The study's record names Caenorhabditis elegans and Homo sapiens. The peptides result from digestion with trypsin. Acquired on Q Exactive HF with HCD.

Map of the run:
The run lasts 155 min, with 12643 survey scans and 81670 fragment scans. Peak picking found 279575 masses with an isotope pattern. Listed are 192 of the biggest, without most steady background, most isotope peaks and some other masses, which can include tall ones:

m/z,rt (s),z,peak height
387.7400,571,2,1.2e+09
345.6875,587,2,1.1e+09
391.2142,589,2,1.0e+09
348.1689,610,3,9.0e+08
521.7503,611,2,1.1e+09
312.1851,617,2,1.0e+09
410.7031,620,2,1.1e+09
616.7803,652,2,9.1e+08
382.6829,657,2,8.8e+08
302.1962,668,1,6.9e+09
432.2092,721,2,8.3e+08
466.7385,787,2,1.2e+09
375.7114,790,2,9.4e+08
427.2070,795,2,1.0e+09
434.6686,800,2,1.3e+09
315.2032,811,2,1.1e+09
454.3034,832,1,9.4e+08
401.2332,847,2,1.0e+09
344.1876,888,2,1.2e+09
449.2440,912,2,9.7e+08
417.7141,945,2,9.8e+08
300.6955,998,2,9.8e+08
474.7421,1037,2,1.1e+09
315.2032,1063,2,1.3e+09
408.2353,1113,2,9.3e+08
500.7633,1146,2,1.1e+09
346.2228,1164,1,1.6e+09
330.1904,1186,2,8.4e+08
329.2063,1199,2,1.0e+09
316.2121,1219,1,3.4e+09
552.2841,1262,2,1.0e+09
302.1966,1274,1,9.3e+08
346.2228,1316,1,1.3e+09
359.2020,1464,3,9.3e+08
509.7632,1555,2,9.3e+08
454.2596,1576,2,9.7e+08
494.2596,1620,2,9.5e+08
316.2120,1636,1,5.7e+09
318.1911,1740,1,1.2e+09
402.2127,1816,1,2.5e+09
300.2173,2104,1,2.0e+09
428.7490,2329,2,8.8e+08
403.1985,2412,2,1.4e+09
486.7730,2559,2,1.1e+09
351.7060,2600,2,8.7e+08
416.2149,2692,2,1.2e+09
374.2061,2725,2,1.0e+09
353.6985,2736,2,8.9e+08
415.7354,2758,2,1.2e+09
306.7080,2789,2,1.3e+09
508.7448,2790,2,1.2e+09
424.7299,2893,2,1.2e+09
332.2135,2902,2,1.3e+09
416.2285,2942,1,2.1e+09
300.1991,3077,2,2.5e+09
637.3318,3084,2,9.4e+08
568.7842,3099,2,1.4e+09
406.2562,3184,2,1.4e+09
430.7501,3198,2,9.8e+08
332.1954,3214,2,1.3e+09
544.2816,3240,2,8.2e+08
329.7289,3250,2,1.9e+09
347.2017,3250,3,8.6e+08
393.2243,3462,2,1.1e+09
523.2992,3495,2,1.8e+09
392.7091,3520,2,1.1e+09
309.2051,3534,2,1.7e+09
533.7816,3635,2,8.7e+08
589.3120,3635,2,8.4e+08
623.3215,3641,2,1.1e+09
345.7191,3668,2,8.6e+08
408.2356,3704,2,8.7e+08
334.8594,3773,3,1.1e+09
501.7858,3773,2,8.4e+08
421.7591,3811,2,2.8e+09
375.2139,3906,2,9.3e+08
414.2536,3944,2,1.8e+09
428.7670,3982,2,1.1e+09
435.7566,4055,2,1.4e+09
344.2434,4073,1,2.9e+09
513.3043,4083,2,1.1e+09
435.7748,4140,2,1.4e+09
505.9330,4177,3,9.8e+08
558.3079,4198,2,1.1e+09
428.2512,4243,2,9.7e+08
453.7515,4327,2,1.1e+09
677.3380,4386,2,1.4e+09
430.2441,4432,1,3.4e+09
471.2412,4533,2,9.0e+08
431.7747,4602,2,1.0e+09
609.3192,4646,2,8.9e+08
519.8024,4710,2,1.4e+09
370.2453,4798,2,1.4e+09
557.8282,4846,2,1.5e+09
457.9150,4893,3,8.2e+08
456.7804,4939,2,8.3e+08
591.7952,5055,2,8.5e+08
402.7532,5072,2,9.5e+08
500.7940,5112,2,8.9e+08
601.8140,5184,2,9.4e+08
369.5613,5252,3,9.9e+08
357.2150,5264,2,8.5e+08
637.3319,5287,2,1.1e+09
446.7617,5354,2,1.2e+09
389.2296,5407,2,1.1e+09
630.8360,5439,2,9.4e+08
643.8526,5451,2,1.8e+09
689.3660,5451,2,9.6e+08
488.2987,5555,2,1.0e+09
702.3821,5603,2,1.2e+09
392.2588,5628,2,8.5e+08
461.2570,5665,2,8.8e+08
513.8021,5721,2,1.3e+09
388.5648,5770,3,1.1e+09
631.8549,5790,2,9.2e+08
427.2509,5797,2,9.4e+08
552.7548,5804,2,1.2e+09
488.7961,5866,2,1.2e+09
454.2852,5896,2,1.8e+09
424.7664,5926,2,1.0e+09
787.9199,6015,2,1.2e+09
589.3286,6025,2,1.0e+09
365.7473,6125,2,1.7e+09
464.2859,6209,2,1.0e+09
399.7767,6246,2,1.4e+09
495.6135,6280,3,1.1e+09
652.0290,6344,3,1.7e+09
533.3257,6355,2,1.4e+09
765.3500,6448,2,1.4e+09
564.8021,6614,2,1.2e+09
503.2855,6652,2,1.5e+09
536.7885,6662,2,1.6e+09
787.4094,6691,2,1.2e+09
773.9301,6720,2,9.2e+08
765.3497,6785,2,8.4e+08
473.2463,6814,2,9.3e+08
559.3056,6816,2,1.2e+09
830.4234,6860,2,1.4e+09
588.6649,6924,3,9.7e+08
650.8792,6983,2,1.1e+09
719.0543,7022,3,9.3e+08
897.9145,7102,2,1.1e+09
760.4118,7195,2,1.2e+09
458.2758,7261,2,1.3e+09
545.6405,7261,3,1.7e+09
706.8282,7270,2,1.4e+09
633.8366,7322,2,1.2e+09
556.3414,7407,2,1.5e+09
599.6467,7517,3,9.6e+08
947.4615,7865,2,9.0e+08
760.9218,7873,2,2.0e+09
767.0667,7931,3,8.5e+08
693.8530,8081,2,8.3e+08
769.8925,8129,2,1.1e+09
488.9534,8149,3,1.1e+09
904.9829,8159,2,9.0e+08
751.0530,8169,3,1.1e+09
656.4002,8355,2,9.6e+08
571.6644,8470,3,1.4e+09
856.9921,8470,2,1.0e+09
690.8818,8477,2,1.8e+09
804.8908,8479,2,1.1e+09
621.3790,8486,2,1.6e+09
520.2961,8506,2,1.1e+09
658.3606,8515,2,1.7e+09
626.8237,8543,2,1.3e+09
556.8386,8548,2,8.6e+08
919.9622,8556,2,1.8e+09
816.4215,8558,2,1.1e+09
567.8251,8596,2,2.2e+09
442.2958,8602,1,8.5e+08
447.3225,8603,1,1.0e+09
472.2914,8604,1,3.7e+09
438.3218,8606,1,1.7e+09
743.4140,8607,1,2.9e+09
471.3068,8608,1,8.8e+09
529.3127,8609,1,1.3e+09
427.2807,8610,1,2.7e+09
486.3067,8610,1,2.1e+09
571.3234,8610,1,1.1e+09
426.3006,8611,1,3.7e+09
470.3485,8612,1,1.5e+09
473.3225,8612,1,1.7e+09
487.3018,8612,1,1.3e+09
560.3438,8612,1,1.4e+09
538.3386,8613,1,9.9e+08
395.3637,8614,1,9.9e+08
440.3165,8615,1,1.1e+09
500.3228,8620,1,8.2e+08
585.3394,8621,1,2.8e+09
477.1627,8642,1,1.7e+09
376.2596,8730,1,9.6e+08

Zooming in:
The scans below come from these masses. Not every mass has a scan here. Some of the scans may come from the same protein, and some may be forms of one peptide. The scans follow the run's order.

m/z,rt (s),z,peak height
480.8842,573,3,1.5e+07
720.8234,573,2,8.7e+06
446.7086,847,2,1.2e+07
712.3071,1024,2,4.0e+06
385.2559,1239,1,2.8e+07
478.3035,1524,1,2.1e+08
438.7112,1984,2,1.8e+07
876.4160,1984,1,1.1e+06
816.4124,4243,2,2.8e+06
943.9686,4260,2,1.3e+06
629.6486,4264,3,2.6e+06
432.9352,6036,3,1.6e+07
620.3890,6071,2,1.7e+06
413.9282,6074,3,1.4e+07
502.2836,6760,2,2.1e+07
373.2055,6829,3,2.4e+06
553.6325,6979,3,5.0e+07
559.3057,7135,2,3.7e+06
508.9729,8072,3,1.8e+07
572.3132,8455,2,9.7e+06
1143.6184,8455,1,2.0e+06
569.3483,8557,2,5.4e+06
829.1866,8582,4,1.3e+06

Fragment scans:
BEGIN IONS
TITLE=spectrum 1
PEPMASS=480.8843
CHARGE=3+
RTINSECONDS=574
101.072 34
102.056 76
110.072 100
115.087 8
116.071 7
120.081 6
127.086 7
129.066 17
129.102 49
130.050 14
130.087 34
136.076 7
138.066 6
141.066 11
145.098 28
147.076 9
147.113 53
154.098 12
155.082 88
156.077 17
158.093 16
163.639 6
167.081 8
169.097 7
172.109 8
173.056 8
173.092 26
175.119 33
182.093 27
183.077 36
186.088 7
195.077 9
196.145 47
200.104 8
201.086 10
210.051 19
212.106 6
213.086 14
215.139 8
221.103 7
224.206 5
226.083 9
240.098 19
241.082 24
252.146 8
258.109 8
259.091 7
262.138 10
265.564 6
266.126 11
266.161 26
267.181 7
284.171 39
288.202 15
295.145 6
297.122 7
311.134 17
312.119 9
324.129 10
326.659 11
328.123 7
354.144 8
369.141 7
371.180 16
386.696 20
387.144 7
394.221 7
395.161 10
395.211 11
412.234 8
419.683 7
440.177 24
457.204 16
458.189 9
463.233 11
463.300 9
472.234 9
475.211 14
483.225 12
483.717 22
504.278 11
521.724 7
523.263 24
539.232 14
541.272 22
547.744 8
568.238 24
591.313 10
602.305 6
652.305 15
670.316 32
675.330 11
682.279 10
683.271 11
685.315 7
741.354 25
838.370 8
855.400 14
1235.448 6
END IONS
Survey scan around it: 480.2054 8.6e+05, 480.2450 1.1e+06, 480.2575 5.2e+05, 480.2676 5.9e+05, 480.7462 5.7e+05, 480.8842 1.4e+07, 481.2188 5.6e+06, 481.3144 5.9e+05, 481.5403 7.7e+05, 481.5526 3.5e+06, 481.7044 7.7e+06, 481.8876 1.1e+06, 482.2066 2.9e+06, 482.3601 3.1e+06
First choice: QAEEQNAEEQHK
Certainty: 0.99
Matched peaks: 101.072 a(1); 102.056 imm(E); 110.072 imm(H); 129.102 y(1)-18; 130.087 y(1)-17; 147.113 y(1); 158.093 internal NA-28; 172.109 a(2); 173.092 internal AE-28; 182.093 b(2)-18; 183.077 b(2)-17; 186.088 internal NA; 200.104 b(2); 201.086 internal AE; 240.098 internal EQ-18; 241.082 internal EE-18; 258.109 internal EQ; 259.091 internal EE; 262.138 y(4)-18^2+; 266.126 internal QH; 266.161 y(2)-18; 284.171 y(2); 311.134 b(3)-18; 312.119 b(3)-17; 326.659 y(5)-18^2+; 371.180 y(6)^2+; 394.221 y(3)-18; 412.234 y(3); 440.177 b(4)-18; 458.189 b(4); 475.211 p-17^3+; 483.225 y(8)-18^2+; 483.717 y(8)-17^2+; 523.263 y(4)-18; 541.272 y(4); 547.744 y(9)-18^2+; 568.238 b(5)-18; 652.305 y(5)-18; 670.316 y(5); 682.279 b(6)-18; 683.271 b(6)-17; 741.354 y(6); 838.370 y(7)-17; 855.400 y(7)

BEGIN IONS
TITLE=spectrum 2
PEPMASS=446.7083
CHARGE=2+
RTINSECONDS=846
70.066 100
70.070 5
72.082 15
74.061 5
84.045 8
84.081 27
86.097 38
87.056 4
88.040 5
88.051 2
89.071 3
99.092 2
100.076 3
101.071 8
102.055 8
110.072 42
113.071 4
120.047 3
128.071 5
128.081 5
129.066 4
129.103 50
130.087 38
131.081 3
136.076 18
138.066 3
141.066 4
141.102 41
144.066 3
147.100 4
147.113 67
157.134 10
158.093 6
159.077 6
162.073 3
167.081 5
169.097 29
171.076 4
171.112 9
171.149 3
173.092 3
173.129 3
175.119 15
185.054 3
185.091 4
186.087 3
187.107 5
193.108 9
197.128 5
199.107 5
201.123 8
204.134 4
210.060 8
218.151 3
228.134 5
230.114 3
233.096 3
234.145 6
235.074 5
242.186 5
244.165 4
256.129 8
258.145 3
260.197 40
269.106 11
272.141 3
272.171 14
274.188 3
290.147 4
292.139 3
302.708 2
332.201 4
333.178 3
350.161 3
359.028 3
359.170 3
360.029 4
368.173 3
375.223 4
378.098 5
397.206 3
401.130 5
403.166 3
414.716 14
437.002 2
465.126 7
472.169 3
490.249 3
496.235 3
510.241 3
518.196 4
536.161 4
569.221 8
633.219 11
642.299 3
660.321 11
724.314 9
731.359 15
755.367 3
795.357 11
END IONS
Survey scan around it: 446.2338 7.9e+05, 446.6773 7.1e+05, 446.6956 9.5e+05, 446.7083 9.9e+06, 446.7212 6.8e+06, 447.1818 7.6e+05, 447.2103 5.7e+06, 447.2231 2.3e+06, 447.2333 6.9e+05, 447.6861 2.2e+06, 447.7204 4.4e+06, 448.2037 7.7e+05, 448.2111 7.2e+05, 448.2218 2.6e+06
First choice: PASM[+15.9949]DDIK
Certainty: 0.99
Matched peaks: 70.066 imm(P); 84.081 imm(K-17); 86.097 imm(L/I); 88.040 imm(D); 129.103 y(1)-18; 130.087 y(1)-17; 131.081 internal AS-28; 141.066 internal AS-18; 141.102 a(2); 147.113 y(1); 159.077 internal AS; 169.097 b(2); 228.134 a(3); 235.074 internal SM[+15.9949]; 242.186 y(2)-18; 256.129 b(3); 260.197 y(2); 375.223 y(3); 378.098 internal M[+15.9949]DD; 403.166 b(4); 465.126 internal SM[+15.9949]DD; 490.249 y(4); 518.196 b(5); 569.221 b(6)-64; 633.219 b(6); 660.321 y(6)-64; 724.314 y(6); 731.359 y(7)-64; 795.357 y(7)

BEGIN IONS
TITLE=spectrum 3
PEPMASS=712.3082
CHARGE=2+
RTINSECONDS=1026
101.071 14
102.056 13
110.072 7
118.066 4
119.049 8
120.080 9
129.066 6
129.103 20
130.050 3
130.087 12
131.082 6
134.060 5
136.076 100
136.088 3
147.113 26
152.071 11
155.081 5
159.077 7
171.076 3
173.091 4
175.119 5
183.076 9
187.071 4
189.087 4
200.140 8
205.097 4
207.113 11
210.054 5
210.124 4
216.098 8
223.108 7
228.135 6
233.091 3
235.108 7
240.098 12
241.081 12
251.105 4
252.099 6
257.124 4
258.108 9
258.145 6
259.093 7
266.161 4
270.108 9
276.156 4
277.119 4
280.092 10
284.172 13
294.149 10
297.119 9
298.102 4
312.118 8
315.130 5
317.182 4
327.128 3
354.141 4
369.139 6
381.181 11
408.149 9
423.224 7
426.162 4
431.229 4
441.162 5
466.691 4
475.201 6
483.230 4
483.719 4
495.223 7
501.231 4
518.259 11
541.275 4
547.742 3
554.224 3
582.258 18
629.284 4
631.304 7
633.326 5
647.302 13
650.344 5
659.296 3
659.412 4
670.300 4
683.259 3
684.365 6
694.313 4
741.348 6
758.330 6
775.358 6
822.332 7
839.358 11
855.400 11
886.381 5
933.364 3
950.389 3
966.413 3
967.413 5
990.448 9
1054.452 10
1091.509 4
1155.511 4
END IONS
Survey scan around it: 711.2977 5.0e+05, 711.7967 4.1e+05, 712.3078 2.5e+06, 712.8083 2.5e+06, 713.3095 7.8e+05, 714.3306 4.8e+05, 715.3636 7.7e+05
Relative to scan 1, the neutral mass is about 17.03 Da lighter. The peaks in common include scan 1's y(1), y(2), y(4), y(6) and y(7). Shifted by that mass: scan 1's b(2) to 183.076, b(4) to 441.162.
First choice: [-17.0265]-QAEEQNAEEQHK
Certainty: 0.99
Matched peaks: 101.071 imm(Q); 102.056 imm(E); 110.072 imm(H); 129.103 y(1)-18; 130.087 y(1)-17; 147.113 y(1); 155.081 a(2); 183.076 b(2); 266.161 y(2)-18; 284.172 y(2); 312.118 b(3); 441.162 b(4); 483.230 y(8)-18^2+; 483.719 y(8)-17^2+; 541.275 y(4); 547.742 y(9)-18^2+; 683.259 b(6); 741.348 y(6); 855.400 y(7); 966.413 y(8)-17

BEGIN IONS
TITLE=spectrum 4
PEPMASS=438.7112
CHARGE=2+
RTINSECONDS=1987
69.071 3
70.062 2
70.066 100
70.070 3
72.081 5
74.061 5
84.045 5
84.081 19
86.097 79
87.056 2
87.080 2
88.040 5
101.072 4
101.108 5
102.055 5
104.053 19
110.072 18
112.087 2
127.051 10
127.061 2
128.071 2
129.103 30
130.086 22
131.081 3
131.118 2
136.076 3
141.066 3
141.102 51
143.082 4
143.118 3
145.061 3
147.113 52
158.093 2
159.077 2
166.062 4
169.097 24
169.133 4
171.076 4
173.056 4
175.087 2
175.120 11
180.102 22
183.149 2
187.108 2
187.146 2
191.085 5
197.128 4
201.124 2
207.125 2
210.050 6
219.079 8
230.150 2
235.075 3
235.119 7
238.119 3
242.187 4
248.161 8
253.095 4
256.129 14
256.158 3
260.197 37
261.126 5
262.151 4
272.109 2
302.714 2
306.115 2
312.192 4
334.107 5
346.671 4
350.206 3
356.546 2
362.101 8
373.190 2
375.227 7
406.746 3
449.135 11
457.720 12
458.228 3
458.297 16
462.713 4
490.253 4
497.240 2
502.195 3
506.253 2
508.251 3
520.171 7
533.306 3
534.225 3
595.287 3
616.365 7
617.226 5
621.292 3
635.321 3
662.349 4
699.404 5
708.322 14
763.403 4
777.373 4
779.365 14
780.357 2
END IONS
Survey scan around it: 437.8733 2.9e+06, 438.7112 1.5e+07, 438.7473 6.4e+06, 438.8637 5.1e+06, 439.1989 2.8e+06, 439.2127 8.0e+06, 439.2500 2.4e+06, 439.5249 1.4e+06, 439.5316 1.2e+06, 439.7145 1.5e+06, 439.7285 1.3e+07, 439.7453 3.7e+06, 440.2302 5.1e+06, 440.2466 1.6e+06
Compared with scan 2, the neutral mass is about 15.99 Da lighter. Shared peaks include scan 2's b(2), b(3), y(1), y(2), y(3) and y(4). Moved by the same mass: that scan's b(5) to 502.195, b(6) to 617.226, y(6) to 708.322, y(7) to 779.365.
First choice: PASMDDIK
Certainty: 0.99
Matched peaks: 70.066 imm(P); 84.081 imm(K-17); 86.097 imm(L/I); 88.040 imm(D); 101.108 imm(K); 104.053 imm(M); 129.103 y(1)-18; 130.086 y(1)-17; 131.081 internal AS-28; 141.066 internal AS-18; 141.102 a(2); 147.113 y(1); 159.077 internal AS; 169.097 b(2); 191.085 internal SM-28; 219.079 internal SM; 238.119 b(3)-18; 242.187 y(2)-18; 256.129 b(3); 260.197 y(2); 334.107 internal SMD; 362.101 internal MDD; 375.227 y(3); 449.135 internal SMDD; 490.253 y(4); 502.195 b(5); 617.226 b(6); 621.292 y(5); 708.322 y(6); 779.365 y(7)

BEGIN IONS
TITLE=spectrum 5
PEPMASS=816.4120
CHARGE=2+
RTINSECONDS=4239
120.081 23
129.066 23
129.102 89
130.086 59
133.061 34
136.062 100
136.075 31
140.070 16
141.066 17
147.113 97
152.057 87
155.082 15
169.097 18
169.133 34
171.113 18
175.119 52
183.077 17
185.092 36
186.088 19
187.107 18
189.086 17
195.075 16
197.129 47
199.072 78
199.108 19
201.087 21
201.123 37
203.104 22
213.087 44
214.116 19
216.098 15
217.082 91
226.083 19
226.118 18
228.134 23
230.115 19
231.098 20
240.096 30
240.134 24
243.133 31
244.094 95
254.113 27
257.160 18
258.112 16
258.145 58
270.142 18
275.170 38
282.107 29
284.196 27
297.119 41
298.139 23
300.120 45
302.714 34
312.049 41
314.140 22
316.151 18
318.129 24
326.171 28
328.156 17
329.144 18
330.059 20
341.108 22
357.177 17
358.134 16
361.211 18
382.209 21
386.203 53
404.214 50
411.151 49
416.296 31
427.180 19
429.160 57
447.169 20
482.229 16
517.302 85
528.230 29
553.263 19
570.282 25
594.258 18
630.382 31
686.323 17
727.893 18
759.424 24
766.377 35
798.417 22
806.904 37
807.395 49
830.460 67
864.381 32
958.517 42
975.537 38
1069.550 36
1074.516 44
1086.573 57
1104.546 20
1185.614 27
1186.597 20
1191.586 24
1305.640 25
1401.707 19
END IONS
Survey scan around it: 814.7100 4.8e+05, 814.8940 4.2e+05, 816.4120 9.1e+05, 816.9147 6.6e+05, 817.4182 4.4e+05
First choice: ETSEVQQAEIIEQK
Certainty: 0.99
Matched peaks: 129.102 y(1)-18; 130.086 y(1)-17; 147.113 y(1); 203.104 a(2); 213.087 b(2)-18; 231.098 b(2); 257.160 y(2)-18; 258.145 y(2)-17; 275.170 y(2); 298.139 internal SEV-18; 300.120 b(3)-18; 316.151 internal SEV; 318.129 b(3); 329.144 internal QAE; 357.177 internal EVQ; 386.203 y(3)-18; 404.214 y(3); 429.160 b(4)-18; 447.169 b(4); 517.302 y(4); 528.230 b(5)-18; 630.382 y(5); 759.424 y(6); 807.395 p-18^2+; 830.460 y(7); 958.517 y(8); 1069.550 y(9)-17; 1086.573 y(9); 1401.707 y(12)

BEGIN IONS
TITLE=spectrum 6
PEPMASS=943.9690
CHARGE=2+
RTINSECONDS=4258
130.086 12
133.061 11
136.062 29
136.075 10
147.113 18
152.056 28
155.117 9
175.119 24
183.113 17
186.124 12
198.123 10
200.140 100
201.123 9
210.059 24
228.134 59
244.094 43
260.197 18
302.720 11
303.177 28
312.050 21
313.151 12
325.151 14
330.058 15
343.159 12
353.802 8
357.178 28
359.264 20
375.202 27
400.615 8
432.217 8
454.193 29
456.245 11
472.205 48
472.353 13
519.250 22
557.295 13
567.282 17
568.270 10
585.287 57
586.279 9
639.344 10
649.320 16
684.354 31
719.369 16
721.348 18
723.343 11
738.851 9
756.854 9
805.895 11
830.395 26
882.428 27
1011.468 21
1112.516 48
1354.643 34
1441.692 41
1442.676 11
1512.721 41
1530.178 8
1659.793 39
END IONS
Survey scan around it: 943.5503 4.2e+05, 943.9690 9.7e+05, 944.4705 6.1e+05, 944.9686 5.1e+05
First choice: NIFASGK[+57.0215]TEYTVSEQR
Certainty: 0.90
Matched peaks: 136.075 imm(Y); 175.119 y(1); 183.113 internal TV-18; 200.140 a(2); 201.123 internal TV; 228.134 b(2); 303.177 y(2); 375.202 b(3); 432.217 y(3); 519.250 y(4); 649.320 y(10)^2+; 719.369 y(6); 721.348 y(12)^2+; 830.395 y(14)^2+; 882.428 y(7); 1011.468 y(8); 1112.516 y(9); 1354.643 y(11); 1441.692 y(12); 1512.721 y(13); 1659.793 y(14)

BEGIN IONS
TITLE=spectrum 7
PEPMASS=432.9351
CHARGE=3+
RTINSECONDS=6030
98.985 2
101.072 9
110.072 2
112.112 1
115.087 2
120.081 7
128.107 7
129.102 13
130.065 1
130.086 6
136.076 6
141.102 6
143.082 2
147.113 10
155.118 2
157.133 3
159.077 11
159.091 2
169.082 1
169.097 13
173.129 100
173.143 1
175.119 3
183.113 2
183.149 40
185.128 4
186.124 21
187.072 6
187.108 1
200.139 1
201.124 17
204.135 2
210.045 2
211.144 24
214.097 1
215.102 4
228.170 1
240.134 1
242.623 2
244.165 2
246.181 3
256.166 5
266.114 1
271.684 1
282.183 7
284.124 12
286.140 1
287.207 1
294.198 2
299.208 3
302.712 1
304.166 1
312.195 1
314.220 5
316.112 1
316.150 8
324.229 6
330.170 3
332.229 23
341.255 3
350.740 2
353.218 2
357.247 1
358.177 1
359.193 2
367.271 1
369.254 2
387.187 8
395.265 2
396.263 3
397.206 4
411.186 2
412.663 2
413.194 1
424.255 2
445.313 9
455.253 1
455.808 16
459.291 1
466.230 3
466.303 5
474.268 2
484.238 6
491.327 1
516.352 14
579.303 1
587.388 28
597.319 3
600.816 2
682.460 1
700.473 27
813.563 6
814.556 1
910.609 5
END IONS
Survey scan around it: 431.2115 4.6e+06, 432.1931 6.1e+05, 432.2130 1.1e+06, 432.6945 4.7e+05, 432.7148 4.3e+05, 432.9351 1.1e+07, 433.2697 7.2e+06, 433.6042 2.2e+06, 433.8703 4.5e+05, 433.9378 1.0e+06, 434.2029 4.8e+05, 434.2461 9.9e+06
First choice: TVDAPILAAIK[+57.0215]K
Certainty: 0.75
Matched peaks: 115.087 internal AA-28; 129.102 y(1)-18; 130.086 y(1)-17; 141.102 internal AP-28; 143.082 internal AA; 147.113 y(1); 157.133 internal LA-28; 159.077 internal DA-28; 169.097 internal AP; 173.129 a(2); 183.113 b(2)-18; 183.149 internal PI-28; 185.128 internal LA; 187.072 internal DA; 187.108 internal VD-28; 201.124 b(2); 211.144 internal PI; 215.102 internal VD; 256.166 internal LAA; 282.183 internal API; 284.124 internal DAP; 286.140 internal VDA; 294.198 y(5)^2+; 299.208 internal IK[+57.0215]; 314.220 y(2)-18; 316.150 b(3); 324.229 internal PIL; 332.229 y(2); 350.740 y(6)^2+; 359.193 a(4); 387.187 b(4); 395.265 internal APIL; 397.206 internal DAPI; 445.313 y(3); 455.808 y(8)^2+; 466.230 b(5)-18; 466.303 internal PILAA; 484.238 b(5); 491.327 y(9)^2+; 516.352 y(4); 587.388 y(5); 597.319 b(6); 700.473 y(6); 813.563 y(7); 910.609 y(8)

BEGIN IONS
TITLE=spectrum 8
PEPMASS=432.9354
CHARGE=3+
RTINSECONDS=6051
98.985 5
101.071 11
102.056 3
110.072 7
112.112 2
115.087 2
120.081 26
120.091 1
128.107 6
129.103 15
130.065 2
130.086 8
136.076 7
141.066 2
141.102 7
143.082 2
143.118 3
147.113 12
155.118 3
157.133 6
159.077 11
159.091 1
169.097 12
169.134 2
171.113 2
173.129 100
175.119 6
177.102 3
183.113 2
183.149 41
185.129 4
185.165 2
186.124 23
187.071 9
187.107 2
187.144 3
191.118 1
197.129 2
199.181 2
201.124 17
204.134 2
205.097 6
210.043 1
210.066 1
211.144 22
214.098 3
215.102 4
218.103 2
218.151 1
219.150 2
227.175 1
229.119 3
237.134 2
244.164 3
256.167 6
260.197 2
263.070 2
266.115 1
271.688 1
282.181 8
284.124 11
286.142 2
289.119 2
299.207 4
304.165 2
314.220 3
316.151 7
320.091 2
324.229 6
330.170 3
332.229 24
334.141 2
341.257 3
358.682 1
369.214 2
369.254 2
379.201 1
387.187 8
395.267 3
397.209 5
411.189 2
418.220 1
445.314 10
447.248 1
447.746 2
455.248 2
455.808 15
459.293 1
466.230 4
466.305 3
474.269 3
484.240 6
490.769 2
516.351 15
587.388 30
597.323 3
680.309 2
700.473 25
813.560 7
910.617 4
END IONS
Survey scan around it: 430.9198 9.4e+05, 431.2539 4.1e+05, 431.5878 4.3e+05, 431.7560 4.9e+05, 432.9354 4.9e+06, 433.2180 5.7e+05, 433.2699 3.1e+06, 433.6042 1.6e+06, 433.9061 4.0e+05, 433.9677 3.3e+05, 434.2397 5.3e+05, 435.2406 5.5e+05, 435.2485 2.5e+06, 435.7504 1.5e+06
First choice: TVDAPILAAIK[+57.0215]K
Certainty: 0.75
Matched peaks: 115.087 internal AA-28; 129.103 y(1)-18; 130.086 y(1)-17; 141.102 internal AP-28; 143.082 internal AA; 147.113 y(1); 157.133 internal LA-28; 159.077 internal DA-28; 169.097 internal AP; 173.129 a(2); 183.113 b(2)-18; 183.149 internal PI-28; 185.129 internal LA; 187.071 internal DA; 187.107 internal VD-28; 199.181 internal IL-28; 201.124 b(2); 211.144 internal PI; 215.102 internal VD; 227.175 internal IL; 256.167 internal LAA; 282.181 internal API; 284.124 internal DAP; 286.142 internal VDA; 299.207 internal IK[+57.0215]; 314.220 y(2)-18; 316.151 b(3); 324.229 internal PIL; 332.229 y(2); 387.187 b(4); 395.267 internal APIL; 397.209 internal DAPI; 445.314 y(3); 455.808 y(8)^2+; 466.230 b(5)-18; 466.305 internal PILAA; 484.240 b(5); 516.351 y(4); 587.388 y(5); 597.323 b(6); 700.473 y(6); 813.560 y(7); 910.617 y(8)

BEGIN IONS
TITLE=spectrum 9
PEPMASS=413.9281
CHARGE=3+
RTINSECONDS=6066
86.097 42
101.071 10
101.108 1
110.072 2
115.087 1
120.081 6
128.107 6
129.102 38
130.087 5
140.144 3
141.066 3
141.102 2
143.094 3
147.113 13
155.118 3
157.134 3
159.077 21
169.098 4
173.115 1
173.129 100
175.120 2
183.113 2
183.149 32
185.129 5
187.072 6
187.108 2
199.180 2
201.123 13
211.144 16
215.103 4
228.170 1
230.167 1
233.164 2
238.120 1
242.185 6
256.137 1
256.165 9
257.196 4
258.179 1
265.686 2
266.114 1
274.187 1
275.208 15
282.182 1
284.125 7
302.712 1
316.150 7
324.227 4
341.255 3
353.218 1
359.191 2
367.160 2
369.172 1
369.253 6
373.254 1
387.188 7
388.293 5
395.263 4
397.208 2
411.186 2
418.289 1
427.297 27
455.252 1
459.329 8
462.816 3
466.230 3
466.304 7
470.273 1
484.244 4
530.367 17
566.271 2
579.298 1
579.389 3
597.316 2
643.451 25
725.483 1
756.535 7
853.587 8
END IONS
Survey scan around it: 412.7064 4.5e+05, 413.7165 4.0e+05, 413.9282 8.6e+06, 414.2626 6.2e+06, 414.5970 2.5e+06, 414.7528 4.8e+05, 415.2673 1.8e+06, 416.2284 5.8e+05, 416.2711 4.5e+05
First choice: TVDAPILAAIKK
Certainty: 0.99
Matched peaks: 86.097 imm(L/I); 101.108 imm(K); 129.102 y(1)-18; 130.087 y(1)-17; 141.102 internal AP-28; 147.113 y(1); 157.134 internal LA-28; 159.077 internal DA-28; 169.098 internal AP; 173.129 a(2); 183.113 b(2)-18; 183.149 internal PI-28; 185.129 internal LA; 187.072 internal DA; 187.108 internal VD-28; 201.123 b(2); 211.144 internal PI; 215.103 internal VD; 230.167 y(4)^2+; 242.185 internal IK; 256.165 internal LAA; 257.196 y(2)-18; 258.179 y(2)-17; 265.686 y(5)^2+; 275.208 y(2); 282.182 internal API; 284.125 internal DAP; 316.150 b(3); 324.227 internal PIL; 359.191 a(4); 387.188 b(4); 388.293 y(3); 395.263 internal APIL; 397.208 internal DAPI; 427.297 y(8)^2+; 459.329 y(4); 462.816 y(9)^2+; 466.230 b(5)-18; 466.304 internal PILAA; 484.244 b(5); 530.367 y(5); 579.389 internal PILAAI; 643.451 y(6); 756.535 y(7); 853.587 y(8)

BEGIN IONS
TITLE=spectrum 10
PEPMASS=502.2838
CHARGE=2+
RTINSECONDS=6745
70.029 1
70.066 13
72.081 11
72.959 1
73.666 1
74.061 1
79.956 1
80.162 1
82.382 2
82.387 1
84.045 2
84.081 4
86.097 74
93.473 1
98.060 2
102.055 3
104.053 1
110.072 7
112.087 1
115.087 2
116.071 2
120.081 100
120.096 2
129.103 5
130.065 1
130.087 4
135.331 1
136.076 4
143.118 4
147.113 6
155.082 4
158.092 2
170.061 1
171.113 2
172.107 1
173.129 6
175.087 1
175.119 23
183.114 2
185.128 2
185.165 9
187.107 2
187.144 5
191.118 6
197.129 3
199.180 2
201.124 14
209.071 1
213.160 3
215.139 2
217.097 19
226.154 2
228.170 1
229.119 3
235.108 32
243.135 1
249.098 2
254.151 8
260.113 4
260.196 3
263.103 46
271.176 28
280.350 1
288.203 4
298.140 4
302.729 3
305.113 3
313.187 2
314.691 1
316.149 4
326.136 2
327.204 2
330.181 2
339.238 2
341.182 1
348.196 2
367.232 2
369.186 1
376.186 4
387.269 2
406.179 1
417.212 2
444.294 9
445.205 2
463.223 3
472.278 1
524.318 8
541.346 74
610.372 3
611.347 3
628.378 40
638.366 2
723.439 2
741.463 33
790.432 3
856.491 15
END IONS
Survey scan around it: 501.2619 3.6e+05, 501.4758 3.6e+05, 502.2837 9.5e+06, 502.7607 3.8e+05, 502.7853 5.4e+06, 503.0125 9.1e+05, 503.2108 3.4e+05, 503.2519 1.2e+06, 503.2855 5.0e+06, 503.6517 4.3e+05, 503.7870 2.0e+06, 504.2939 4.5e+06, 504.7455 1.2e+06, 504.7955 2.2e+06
First choice: FDLSPGVLR
Certainty: 0.99
Matched peaks: 70.066 imm(P); 72.081 imm(V); 86.097 imm(L/I); 112.087 imm(R-17); 120.081 imm(F); 155.082 internal PG; 158.092 y(1)-17; 173.129 internal LS-28; 175.119 y(1); 183.114 internal LS-18; 185.165 internal VL-28; 201.124 internal LS; 213.160 internal VL; 229.119 internal DL; 235.108 a(2); 254.151 internal PGV; 263.103 b(2); 271.176 y(5)^2+; 288.203 y(2); 298.140 internal DLS-18; 314.691 y(6)^2+; 316.149 internal DLS; 341.182 internal SPGV; 348.196 a(3); 367.232 internal PGVL; 376.186 b(3); 387.269 y(3); 444.294 y(4); 445.205 b(4)-18; 463.223 b(4); 524.318 y(5)-17; 541.346 y(5); 610.372 y(6)-18; 611.347 y(6)-17; 628.378 y(6); 741.463 y(7); 856.491 y(8)

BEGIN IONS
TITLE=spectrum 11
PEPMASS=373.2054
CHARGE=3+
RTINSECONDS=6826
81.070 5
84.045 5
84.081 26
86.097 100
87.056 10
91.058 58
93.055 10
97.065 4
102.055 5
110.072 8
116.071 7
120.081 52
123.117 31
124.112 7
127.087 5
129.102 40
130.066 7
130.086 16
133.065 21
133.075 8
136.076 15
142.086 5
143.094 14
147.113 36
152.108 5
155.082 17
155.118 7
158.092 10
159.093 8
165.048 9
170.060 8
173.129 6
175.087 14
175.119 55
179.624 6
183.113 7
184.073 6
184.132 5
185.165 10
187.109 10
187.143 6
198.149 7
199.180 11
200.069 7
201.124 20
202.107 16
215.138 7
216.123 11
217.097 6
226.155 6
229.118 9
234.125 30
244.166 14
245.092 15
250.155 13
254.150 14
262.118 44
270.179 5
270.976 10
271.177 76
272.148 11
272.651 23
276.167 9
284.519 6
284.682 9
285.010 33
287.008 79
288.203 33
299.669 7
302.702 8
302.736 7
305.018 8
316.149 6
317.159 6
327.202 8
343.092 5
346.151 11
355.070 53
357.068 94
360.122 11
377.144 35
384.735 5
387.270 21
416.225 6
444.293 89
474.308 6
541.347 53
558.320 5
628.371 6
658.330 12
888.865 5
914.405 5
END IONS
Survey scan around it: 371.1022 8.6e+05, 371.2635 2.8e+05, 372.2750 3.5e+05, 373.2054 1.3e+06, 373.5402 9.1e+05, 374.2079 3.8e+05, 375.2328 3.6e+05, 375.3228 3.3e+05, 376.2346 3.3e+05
Relative to scan 10, the neutral mass is about 114.04 Da heavier. The peaks in common include scan 10's y(1), y(2), y(3), y(4), y(5), y(5)^2+ and y(6). Moved by the same mass: that scan's b(2) to 377.144 (b(3) here).
First choice: NFDLSPGVLR
Certainty: 0.99
Matched peaks: 86.097 imm(L/I); 87.056 a(1); 120.081 imm(F); 158.092 y(1)-17; 175.119 y(1); 234.125 a(2); 245.092 b(2)-17; 254.150 internal PGV; 262.118 b(2); 270.179 internal GVL; 271.177 y(5)^2+; 288.203 y(2); 316.149 internal DLS; 360.122 b(3)-17; 377.144 b(3); 387.270 y(3); 444.293 y(4); 541.347 y(5); 628.371 y(6)

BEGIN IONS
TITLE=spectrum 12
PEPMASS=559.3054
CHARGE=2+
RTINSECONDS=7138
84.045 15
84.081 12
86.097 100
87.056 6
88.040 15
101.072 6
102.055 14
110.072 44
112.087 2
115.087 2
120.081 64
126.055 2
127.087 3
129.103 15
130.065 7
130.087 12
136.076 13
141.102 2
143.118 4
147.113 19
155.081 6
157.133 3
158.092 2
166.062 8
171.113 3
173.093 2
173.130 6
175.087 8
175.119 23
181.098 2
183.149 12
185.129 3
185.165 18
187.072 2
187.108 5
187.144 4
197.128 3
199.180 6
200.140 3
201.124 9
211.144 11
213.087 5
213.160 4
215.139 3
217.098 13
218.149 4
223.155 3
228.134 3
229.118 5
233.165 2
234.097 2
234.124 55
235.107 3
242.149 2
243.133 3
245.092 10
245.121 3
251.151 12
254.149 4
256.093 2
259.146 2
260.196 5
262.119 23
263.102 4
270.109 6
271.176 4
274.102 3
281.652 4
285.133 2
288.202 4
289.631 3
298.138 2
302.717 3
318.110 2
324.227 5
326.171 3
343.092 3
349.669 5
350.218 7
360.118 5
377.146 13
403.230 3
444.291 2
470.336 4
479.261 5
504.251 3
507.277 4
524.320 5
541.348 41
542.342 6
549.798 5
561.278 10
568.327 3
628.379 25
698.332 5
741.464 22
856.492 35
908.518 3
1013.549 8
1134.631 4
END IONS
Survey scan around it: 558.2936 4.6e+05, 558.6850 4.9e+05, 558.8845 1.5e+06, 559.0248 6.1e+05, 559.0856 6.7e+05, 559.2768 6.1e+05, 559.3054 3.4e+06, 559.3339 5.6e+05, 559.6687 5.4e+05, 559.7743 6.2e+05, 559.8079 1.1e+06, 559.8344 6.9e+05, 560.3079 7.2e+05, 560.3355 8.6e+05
The same neutral mass as scan 11, in a different charge state, but 5 min later. The peaks in common include scan 11's b(2), b(3), y(1), y(2), y(4), y(5), y(5)^2+ and y(6).
First choice: NFDLSPGVLR
Certainty: 0.99
Matched peaks: 86.097 imm(L/I); 87.056 a(1); 88.040 imm(D); 112.087 imm(R-17); 120.081 imm(F); 127.087 internal PG-28; 155.081 internal PG; 158.092 y(1)-17; 173.130 internal LS-28; 175.119 y(1); 185.165 internal VL-28; 201.124 internal LS; 213.160 internal VL; 229.118 internal DL; 234.124 a(2); 235.107 internal FD-28; 245.092 b(2)-17; 254.149 internal PGV; 262.119 b(2); 263.102 internal FD; 271.176 y(5)^2+; 288.202 y(2); 360.118 b(3)-17; 377.146 b(3); 444.291 y(4); 524.320 y(5)-17; 541.348 y(5); 628.379 y(6); 741.464 y(7); 856.492 y(8)

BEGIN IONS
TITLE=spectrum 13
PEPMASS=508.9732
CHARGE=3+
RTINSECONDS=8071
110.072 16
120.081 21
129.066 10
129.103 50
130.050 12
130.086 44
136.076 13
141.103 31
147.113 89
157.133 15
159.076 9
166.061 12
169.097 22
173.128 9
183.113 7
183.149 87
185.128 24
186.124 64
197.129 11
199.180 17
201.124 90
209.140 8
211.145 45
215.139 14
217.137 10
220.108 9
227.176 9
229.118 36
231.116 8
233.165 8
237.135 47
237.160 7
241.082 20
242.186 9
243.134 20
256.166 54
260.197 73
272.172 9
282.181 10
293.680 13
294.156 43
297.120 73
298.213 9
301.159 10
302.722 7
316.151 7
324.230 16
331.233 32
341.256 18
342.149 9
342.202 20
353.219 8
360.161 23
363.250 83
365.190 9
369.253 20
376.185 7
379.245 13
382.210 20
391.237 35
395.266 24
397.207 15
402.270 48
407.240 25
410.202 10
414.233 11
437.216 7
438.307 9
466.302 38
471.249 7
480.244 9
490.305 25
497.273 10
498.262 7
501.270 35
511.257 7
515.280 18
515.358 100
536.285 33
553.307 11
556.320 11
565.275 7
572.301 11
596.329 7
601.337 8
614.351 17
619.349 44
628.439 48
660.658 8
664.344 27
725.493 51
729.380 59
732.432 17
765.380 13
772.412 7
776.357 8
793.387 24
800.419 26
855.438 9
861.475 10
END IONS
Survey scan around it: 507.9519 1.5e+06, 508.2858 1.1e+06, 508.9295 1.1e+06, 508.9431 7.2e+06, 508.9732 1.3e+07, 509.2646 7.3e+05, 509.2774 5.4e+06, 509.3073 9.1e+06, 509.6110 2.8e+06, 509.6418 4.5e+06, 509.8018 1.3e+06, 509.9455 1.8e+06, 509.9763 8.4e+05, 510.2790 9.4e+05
First choice: DIK[+57.0215]TVDAPILAAIK
Certainty: 0.75
Matched peaks: 129.103 y(1)-18; 130.086 y(1)-17; 147.113 y(1); 201.124 a(2); 229.118 b(2); 242.186 y(2)-18; 256.166 internal LAA; 260.197 y(2); 282.181 internal API; 298.213 internal ILA; 316.151 internal TVD; 324.230 internal PIL; 331.233 y(3); 363.250 y(7)^2+; 365.190 b(6)^2+; 369.253 internal ILAA; 395.266 internal APIL; 397.207 b(3)-17; 402.270 y(4); 414.233 b(3); 466.302 internal PILAA; 497.273 b(4)-18; 498.262 b(4)-17; 501.270 internal K[+57.0215]TVD; 515.280 b(4); 515.358 y(5); 614.351 b(5); 628.439 y(6); 725.493 y(7); 729.380 b(6); 800.419 b(7)

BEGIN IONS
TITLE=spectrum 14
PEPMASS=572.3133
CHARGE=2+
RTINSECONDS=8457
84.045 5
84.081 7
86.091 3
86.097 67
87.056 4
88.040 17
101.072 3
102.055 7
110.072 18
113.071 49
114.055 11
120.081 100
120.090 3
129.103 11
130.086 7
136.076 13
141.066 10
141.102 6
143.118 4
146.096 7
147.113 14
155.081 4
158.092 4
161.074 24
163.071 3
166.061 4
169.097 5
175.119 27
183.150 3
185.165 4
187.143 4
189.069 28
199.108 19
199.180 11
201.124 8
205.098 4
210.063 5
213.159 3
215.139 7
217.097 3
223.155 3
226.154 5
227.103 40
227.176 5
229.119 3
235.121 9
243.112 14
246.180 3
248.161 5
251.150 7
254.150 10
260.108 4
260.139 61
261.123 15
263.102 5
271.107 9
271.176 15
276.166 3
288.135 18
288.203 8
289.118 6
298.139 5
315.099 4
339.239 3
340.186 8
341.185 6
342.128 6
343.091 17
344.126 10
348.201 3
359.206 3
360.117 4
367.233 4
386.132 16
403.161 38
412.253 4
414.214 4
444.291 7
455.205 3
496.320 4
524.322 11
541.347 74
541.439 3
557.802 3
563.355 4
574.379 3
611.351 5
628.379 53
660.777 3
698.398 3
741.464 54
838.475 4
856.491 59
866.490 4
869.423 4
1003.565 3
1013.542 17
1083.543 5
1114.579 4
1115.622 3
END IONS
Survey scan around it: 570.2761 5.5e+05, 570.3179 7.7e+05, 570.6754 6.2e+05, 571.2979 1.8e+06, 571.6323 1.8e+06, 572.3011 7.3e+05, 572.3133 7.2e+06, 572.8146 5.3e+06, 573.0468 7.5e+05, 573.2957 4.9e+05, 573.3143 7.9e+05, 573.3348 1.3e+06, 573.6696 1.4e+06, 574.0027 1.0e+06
Compared with scan 12, this peptide measures about 26.02 Da heavier. Shared peaks include that scan's y(1), y(2), y(4), y(5), y(5)^2+, y(6), y(7) and y(8). Moved by the same mass: that scan's b(2) to 288.135, b(3) to 403.161.
First choice: [+26.0157]-NFDLSPGVLR
Certainty: 0.85
Matched peaks: 86.097 imm(L/I); 87.056 imm(N); 88.040 imm(D); 113.071 a(1); 120.081 imm(F); 141.066 b(1); 155.081 internal PG; 158.092 y(1)-17; 175.119 y(1); 185.165 internal VL-28; 201.124 internal LS; 213.159 internal VL; 229.119 internal DL; 254.150 internal PGV; 260.139 a(2); 263.102 internal FD; 271.107 b(2)-17; 271.176 y(5)^2+; 288.135 b(2); 288.203 y(2); 341.185 internal SPGV; 367.233 internal PGVL; 386.132 b(3)-17; 403.161 b(3); 444.291 y(4); 524.322 y(5)-17; 541.347 y(5); 611.351 y(6)-17; 628.379 y(6); 741.464 y(7); 838.475 y(8)-18; 856.491 y(8); 1003.565 y(9)

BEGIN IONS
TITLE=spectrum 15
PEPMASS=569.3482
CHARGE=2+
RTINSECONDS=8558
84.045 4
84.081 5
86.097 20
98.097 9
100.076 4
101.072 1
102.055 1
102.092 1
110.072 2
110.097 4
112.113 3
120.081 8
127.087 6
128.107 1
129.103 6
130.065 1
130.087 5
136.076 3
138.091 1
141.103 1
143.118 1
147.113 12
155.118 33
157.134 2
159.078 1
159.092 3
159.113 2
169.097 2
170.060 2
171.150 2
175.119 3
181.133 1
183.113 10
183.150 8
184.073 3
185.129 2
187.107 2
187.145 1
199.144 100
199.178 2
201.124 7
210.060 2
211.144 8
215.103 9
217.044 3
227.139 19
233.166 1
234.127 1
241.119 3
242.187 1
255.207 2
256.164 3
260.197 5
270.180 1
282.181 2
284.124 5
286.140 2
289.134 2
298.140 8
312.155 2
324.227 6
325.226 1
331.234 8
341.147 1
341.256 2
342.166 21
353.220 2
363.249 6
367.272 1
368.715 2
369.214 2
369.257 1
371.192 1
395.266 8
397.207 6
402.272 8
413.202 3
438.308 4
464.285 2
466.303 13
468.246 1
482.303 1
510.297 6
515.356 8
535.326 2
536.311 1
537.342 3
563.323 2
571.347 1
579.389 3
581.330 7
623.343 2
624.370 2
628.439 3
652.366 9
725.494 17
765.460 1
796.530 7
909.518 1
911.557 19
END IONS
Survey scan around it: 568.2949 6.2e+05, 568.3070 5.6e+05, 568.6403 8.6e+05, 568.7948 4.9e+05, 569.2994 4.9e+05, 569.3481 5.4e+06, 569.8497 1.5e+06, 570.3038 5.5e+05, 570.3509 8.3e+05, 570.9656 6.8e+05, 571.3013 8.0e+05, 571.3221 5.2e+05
First choice: [+26.0157]-TVDAPILAAIK
Certainty: 0.75
Matched peaks: 84.081 imm(K-17); 86.097 imm(L/I); 100.076 a(1); 129.103 y(1)-18; 130.087 y(1)-17; 141.103 internal AP-28; 147.113 y(1); 157.134 internal LA-28; 169.097 internal AP; 183.150 internal PI-28; 185.129 internal LA; 187.107 internal VD-28; 199.144 a(2); 211.144 internal PI; 215.103 internal VD; 227.139 b(2); 242.187 y(2)-18; 256.164 internal LAA; 260.197 y(2); 282.181 internal API; 284.124 internal DAP; 286.140 internal VDA; 324.227 internal PIL; 331.234 y(3); 342.166 b(3); 363.249 y(7)^2+; 395.266 internal APIL; 397.207 internal DAPI; 402.272 y(4); 413.202 b(4); 466.303 internal PILAA; 515.356 y(5); 579.389 internal PILAAI; 623.343 b(6); 628.439 y(6); 725.494 y(7); 796.530 y(8); 911.557 y(9)

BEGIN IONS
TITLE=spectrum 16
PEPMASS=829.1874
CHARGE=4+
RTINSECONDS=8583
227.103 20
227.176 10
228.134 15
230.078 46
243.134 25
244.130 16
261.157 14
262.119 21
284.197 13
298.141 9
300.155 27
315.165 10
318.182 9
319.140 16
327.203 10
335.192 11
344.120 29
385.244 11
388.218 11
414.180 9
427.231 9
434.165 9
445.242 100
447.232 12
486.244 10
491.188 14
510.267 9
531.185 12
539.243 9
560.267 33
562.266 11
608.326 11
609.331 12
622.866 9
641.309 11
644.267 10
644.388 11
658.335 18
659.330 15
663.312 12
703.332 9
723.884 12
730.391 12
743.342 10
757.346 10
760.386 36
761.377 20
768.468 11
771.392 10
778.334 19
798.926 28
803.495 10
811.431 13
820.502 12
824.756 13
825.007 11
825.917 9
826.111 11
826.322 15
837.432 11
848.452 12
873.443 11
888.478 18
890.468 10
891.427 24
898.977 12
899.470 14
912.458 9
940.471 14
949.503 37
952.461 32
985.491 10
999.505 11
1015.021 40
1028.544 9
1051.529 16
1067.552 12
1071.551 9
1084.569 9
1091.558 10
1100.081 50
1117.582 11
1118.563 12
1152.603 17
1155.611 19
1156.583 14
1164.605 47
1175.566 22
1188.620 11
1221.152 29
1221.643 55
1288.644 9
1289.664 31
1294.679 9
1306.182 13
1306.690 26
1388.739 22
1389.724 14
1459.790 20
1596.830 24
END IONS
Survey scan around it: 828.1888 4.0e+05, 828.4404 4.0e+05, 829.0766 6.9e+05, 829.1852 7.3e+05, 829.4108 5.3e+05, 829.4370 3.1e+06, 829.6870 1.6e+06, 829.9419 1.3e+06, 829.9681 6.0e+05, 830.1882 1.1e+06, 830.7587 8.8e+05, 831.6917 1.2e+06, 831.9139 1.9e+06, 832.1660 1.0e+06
First choice: VINDNFGIIEGLMTTVHAVTATQKTVDGPSGK
Certainty: 0.99
Matched peaks: 227.176 internal II; 228.134 internal IN; 230.078 internal ND; 243.134 internal IE; 262.119 internal NF; 284.197 internal GII; 300.155 internal IEG; 318.182 internal FGI; 319.140 internal NFG; 327.203 b(3); 344.120 internal NDN; 388.218 y(4); 427.231 y(5)-18; 434.165 internal DNFG; 445.242 y(5); 491.188 internal NDNF; 539.243 b(5)-17; 560.267 y(6); 659.330 y(7); 703.332 b(6); 730.391 y(15)^2+; 743.342 b(7)-17; 760.386 y(8); 798.926 y(16)^2+; 848.452 y(17)^2+; 873.443 b(8); 888.478 y(9); 890.468 y(18)-17^2+; 898.977 y(18)^2+; 899.470 y(18)^2+ M+1; 949.503 y(19)^2+; 999.505 y(10)-17; 1015.021 y(20)^2+; 1071.551 y(21)^2+; 1091.558 y(22)-17^2+; 1100.081 y(22)^2+; 1117.582 y(11); 1164.605 y(23)^2+; 1188.620 y(12); 1221.152 y(24)^2+; 1289.664 y(13); 1306.182 y(26)^2+; 1306.690 y(26)^2+ M+1; 1388.739 y(14); 1459.790 y(15); 1596.830 y(16)

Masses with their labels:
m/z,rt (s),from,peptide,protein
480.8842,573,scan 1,QAEEQNAEEQHK,Si:ch211-1a19.3 (O18092)
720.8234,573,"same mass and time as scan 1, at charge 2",QAEEQNAEEQHK,Si:ch211-1a19.3 (O18092)
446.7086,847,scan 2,PASM[+15.9949]DDIK,gpd-4 (or a close relative)
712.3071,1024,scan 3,[-17.0265]-QAEEQNAEEQHK,Si:ch211-1a19.3 (O18092)
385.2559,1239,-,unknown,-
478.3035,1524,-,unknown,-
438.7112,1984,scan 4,PASMDDIK,gpd-4 (or a close relative)
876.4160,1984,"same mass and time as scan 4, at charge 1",PASMDDIK,gpd-4 (or a close relative)
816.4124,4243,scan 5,ETSEVQQAEIIEQK,ttn-1
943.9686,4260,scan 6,NIFASGK[+57.0215]TEYTVSEQR,rpl-6
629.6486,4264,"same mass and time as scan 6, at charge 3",NIFASGK[+57.0215]TEYTVSEQR,rpl-6
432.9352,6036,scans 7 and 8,TVDAPILAAIK[+57.0215]K (uncertain),"rpl-6, if the peptide is right"
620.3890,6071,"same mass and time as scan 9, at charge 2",TVDAPILAAIKK,rpl-6
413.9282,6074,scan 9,TVDAPILAAIKK,rpl-6
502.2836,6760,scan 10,FDLSPGVLR,rpl-6
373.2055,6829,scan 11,NFDLSPGVLR,rpl-6
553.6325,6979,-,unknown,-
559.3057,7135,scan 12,NFDLSPGVLR,rpl-6
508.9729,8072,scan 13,DIK[+57.0215]TVDAPILAAIK (uncertain),"rpl-6, if the peptide is right"
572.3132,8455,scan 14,[+26.0157]-NFDLSPGVLR,rpl-6
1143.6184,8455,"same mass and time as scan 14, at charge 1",[+26.0157]-NFDLSPGVLR,rpl-6
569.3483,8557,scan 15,[+26.0157]-TVDAPILAAIK (uncertain),"rpl-6, if the peptide is right"
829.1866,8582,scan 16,VINDNFGIIEGLMTTVHAVTATQKTVDGPSGK,gpd-4 (or a close relative)

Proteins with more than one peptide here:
- Scans 2, 4 and 16: 2 peptides of Glyceraldehyde-3-phosphate dehydrogenase 4 (gpd-4, P17331). These scans cover residues 169-200 and 258-265 of its 341 residues. Each could also come from a close relative.
- Scans 6, 9, 10, 11, 12 and 14: 4 peptides of Large ribosomal subunit protein eL6 (rpl-6, P47991). These scans cover residues 13-22, 157-172 and 178-189 of its 217 residues. Scans 7, 8, 13 and 15 may belong here too.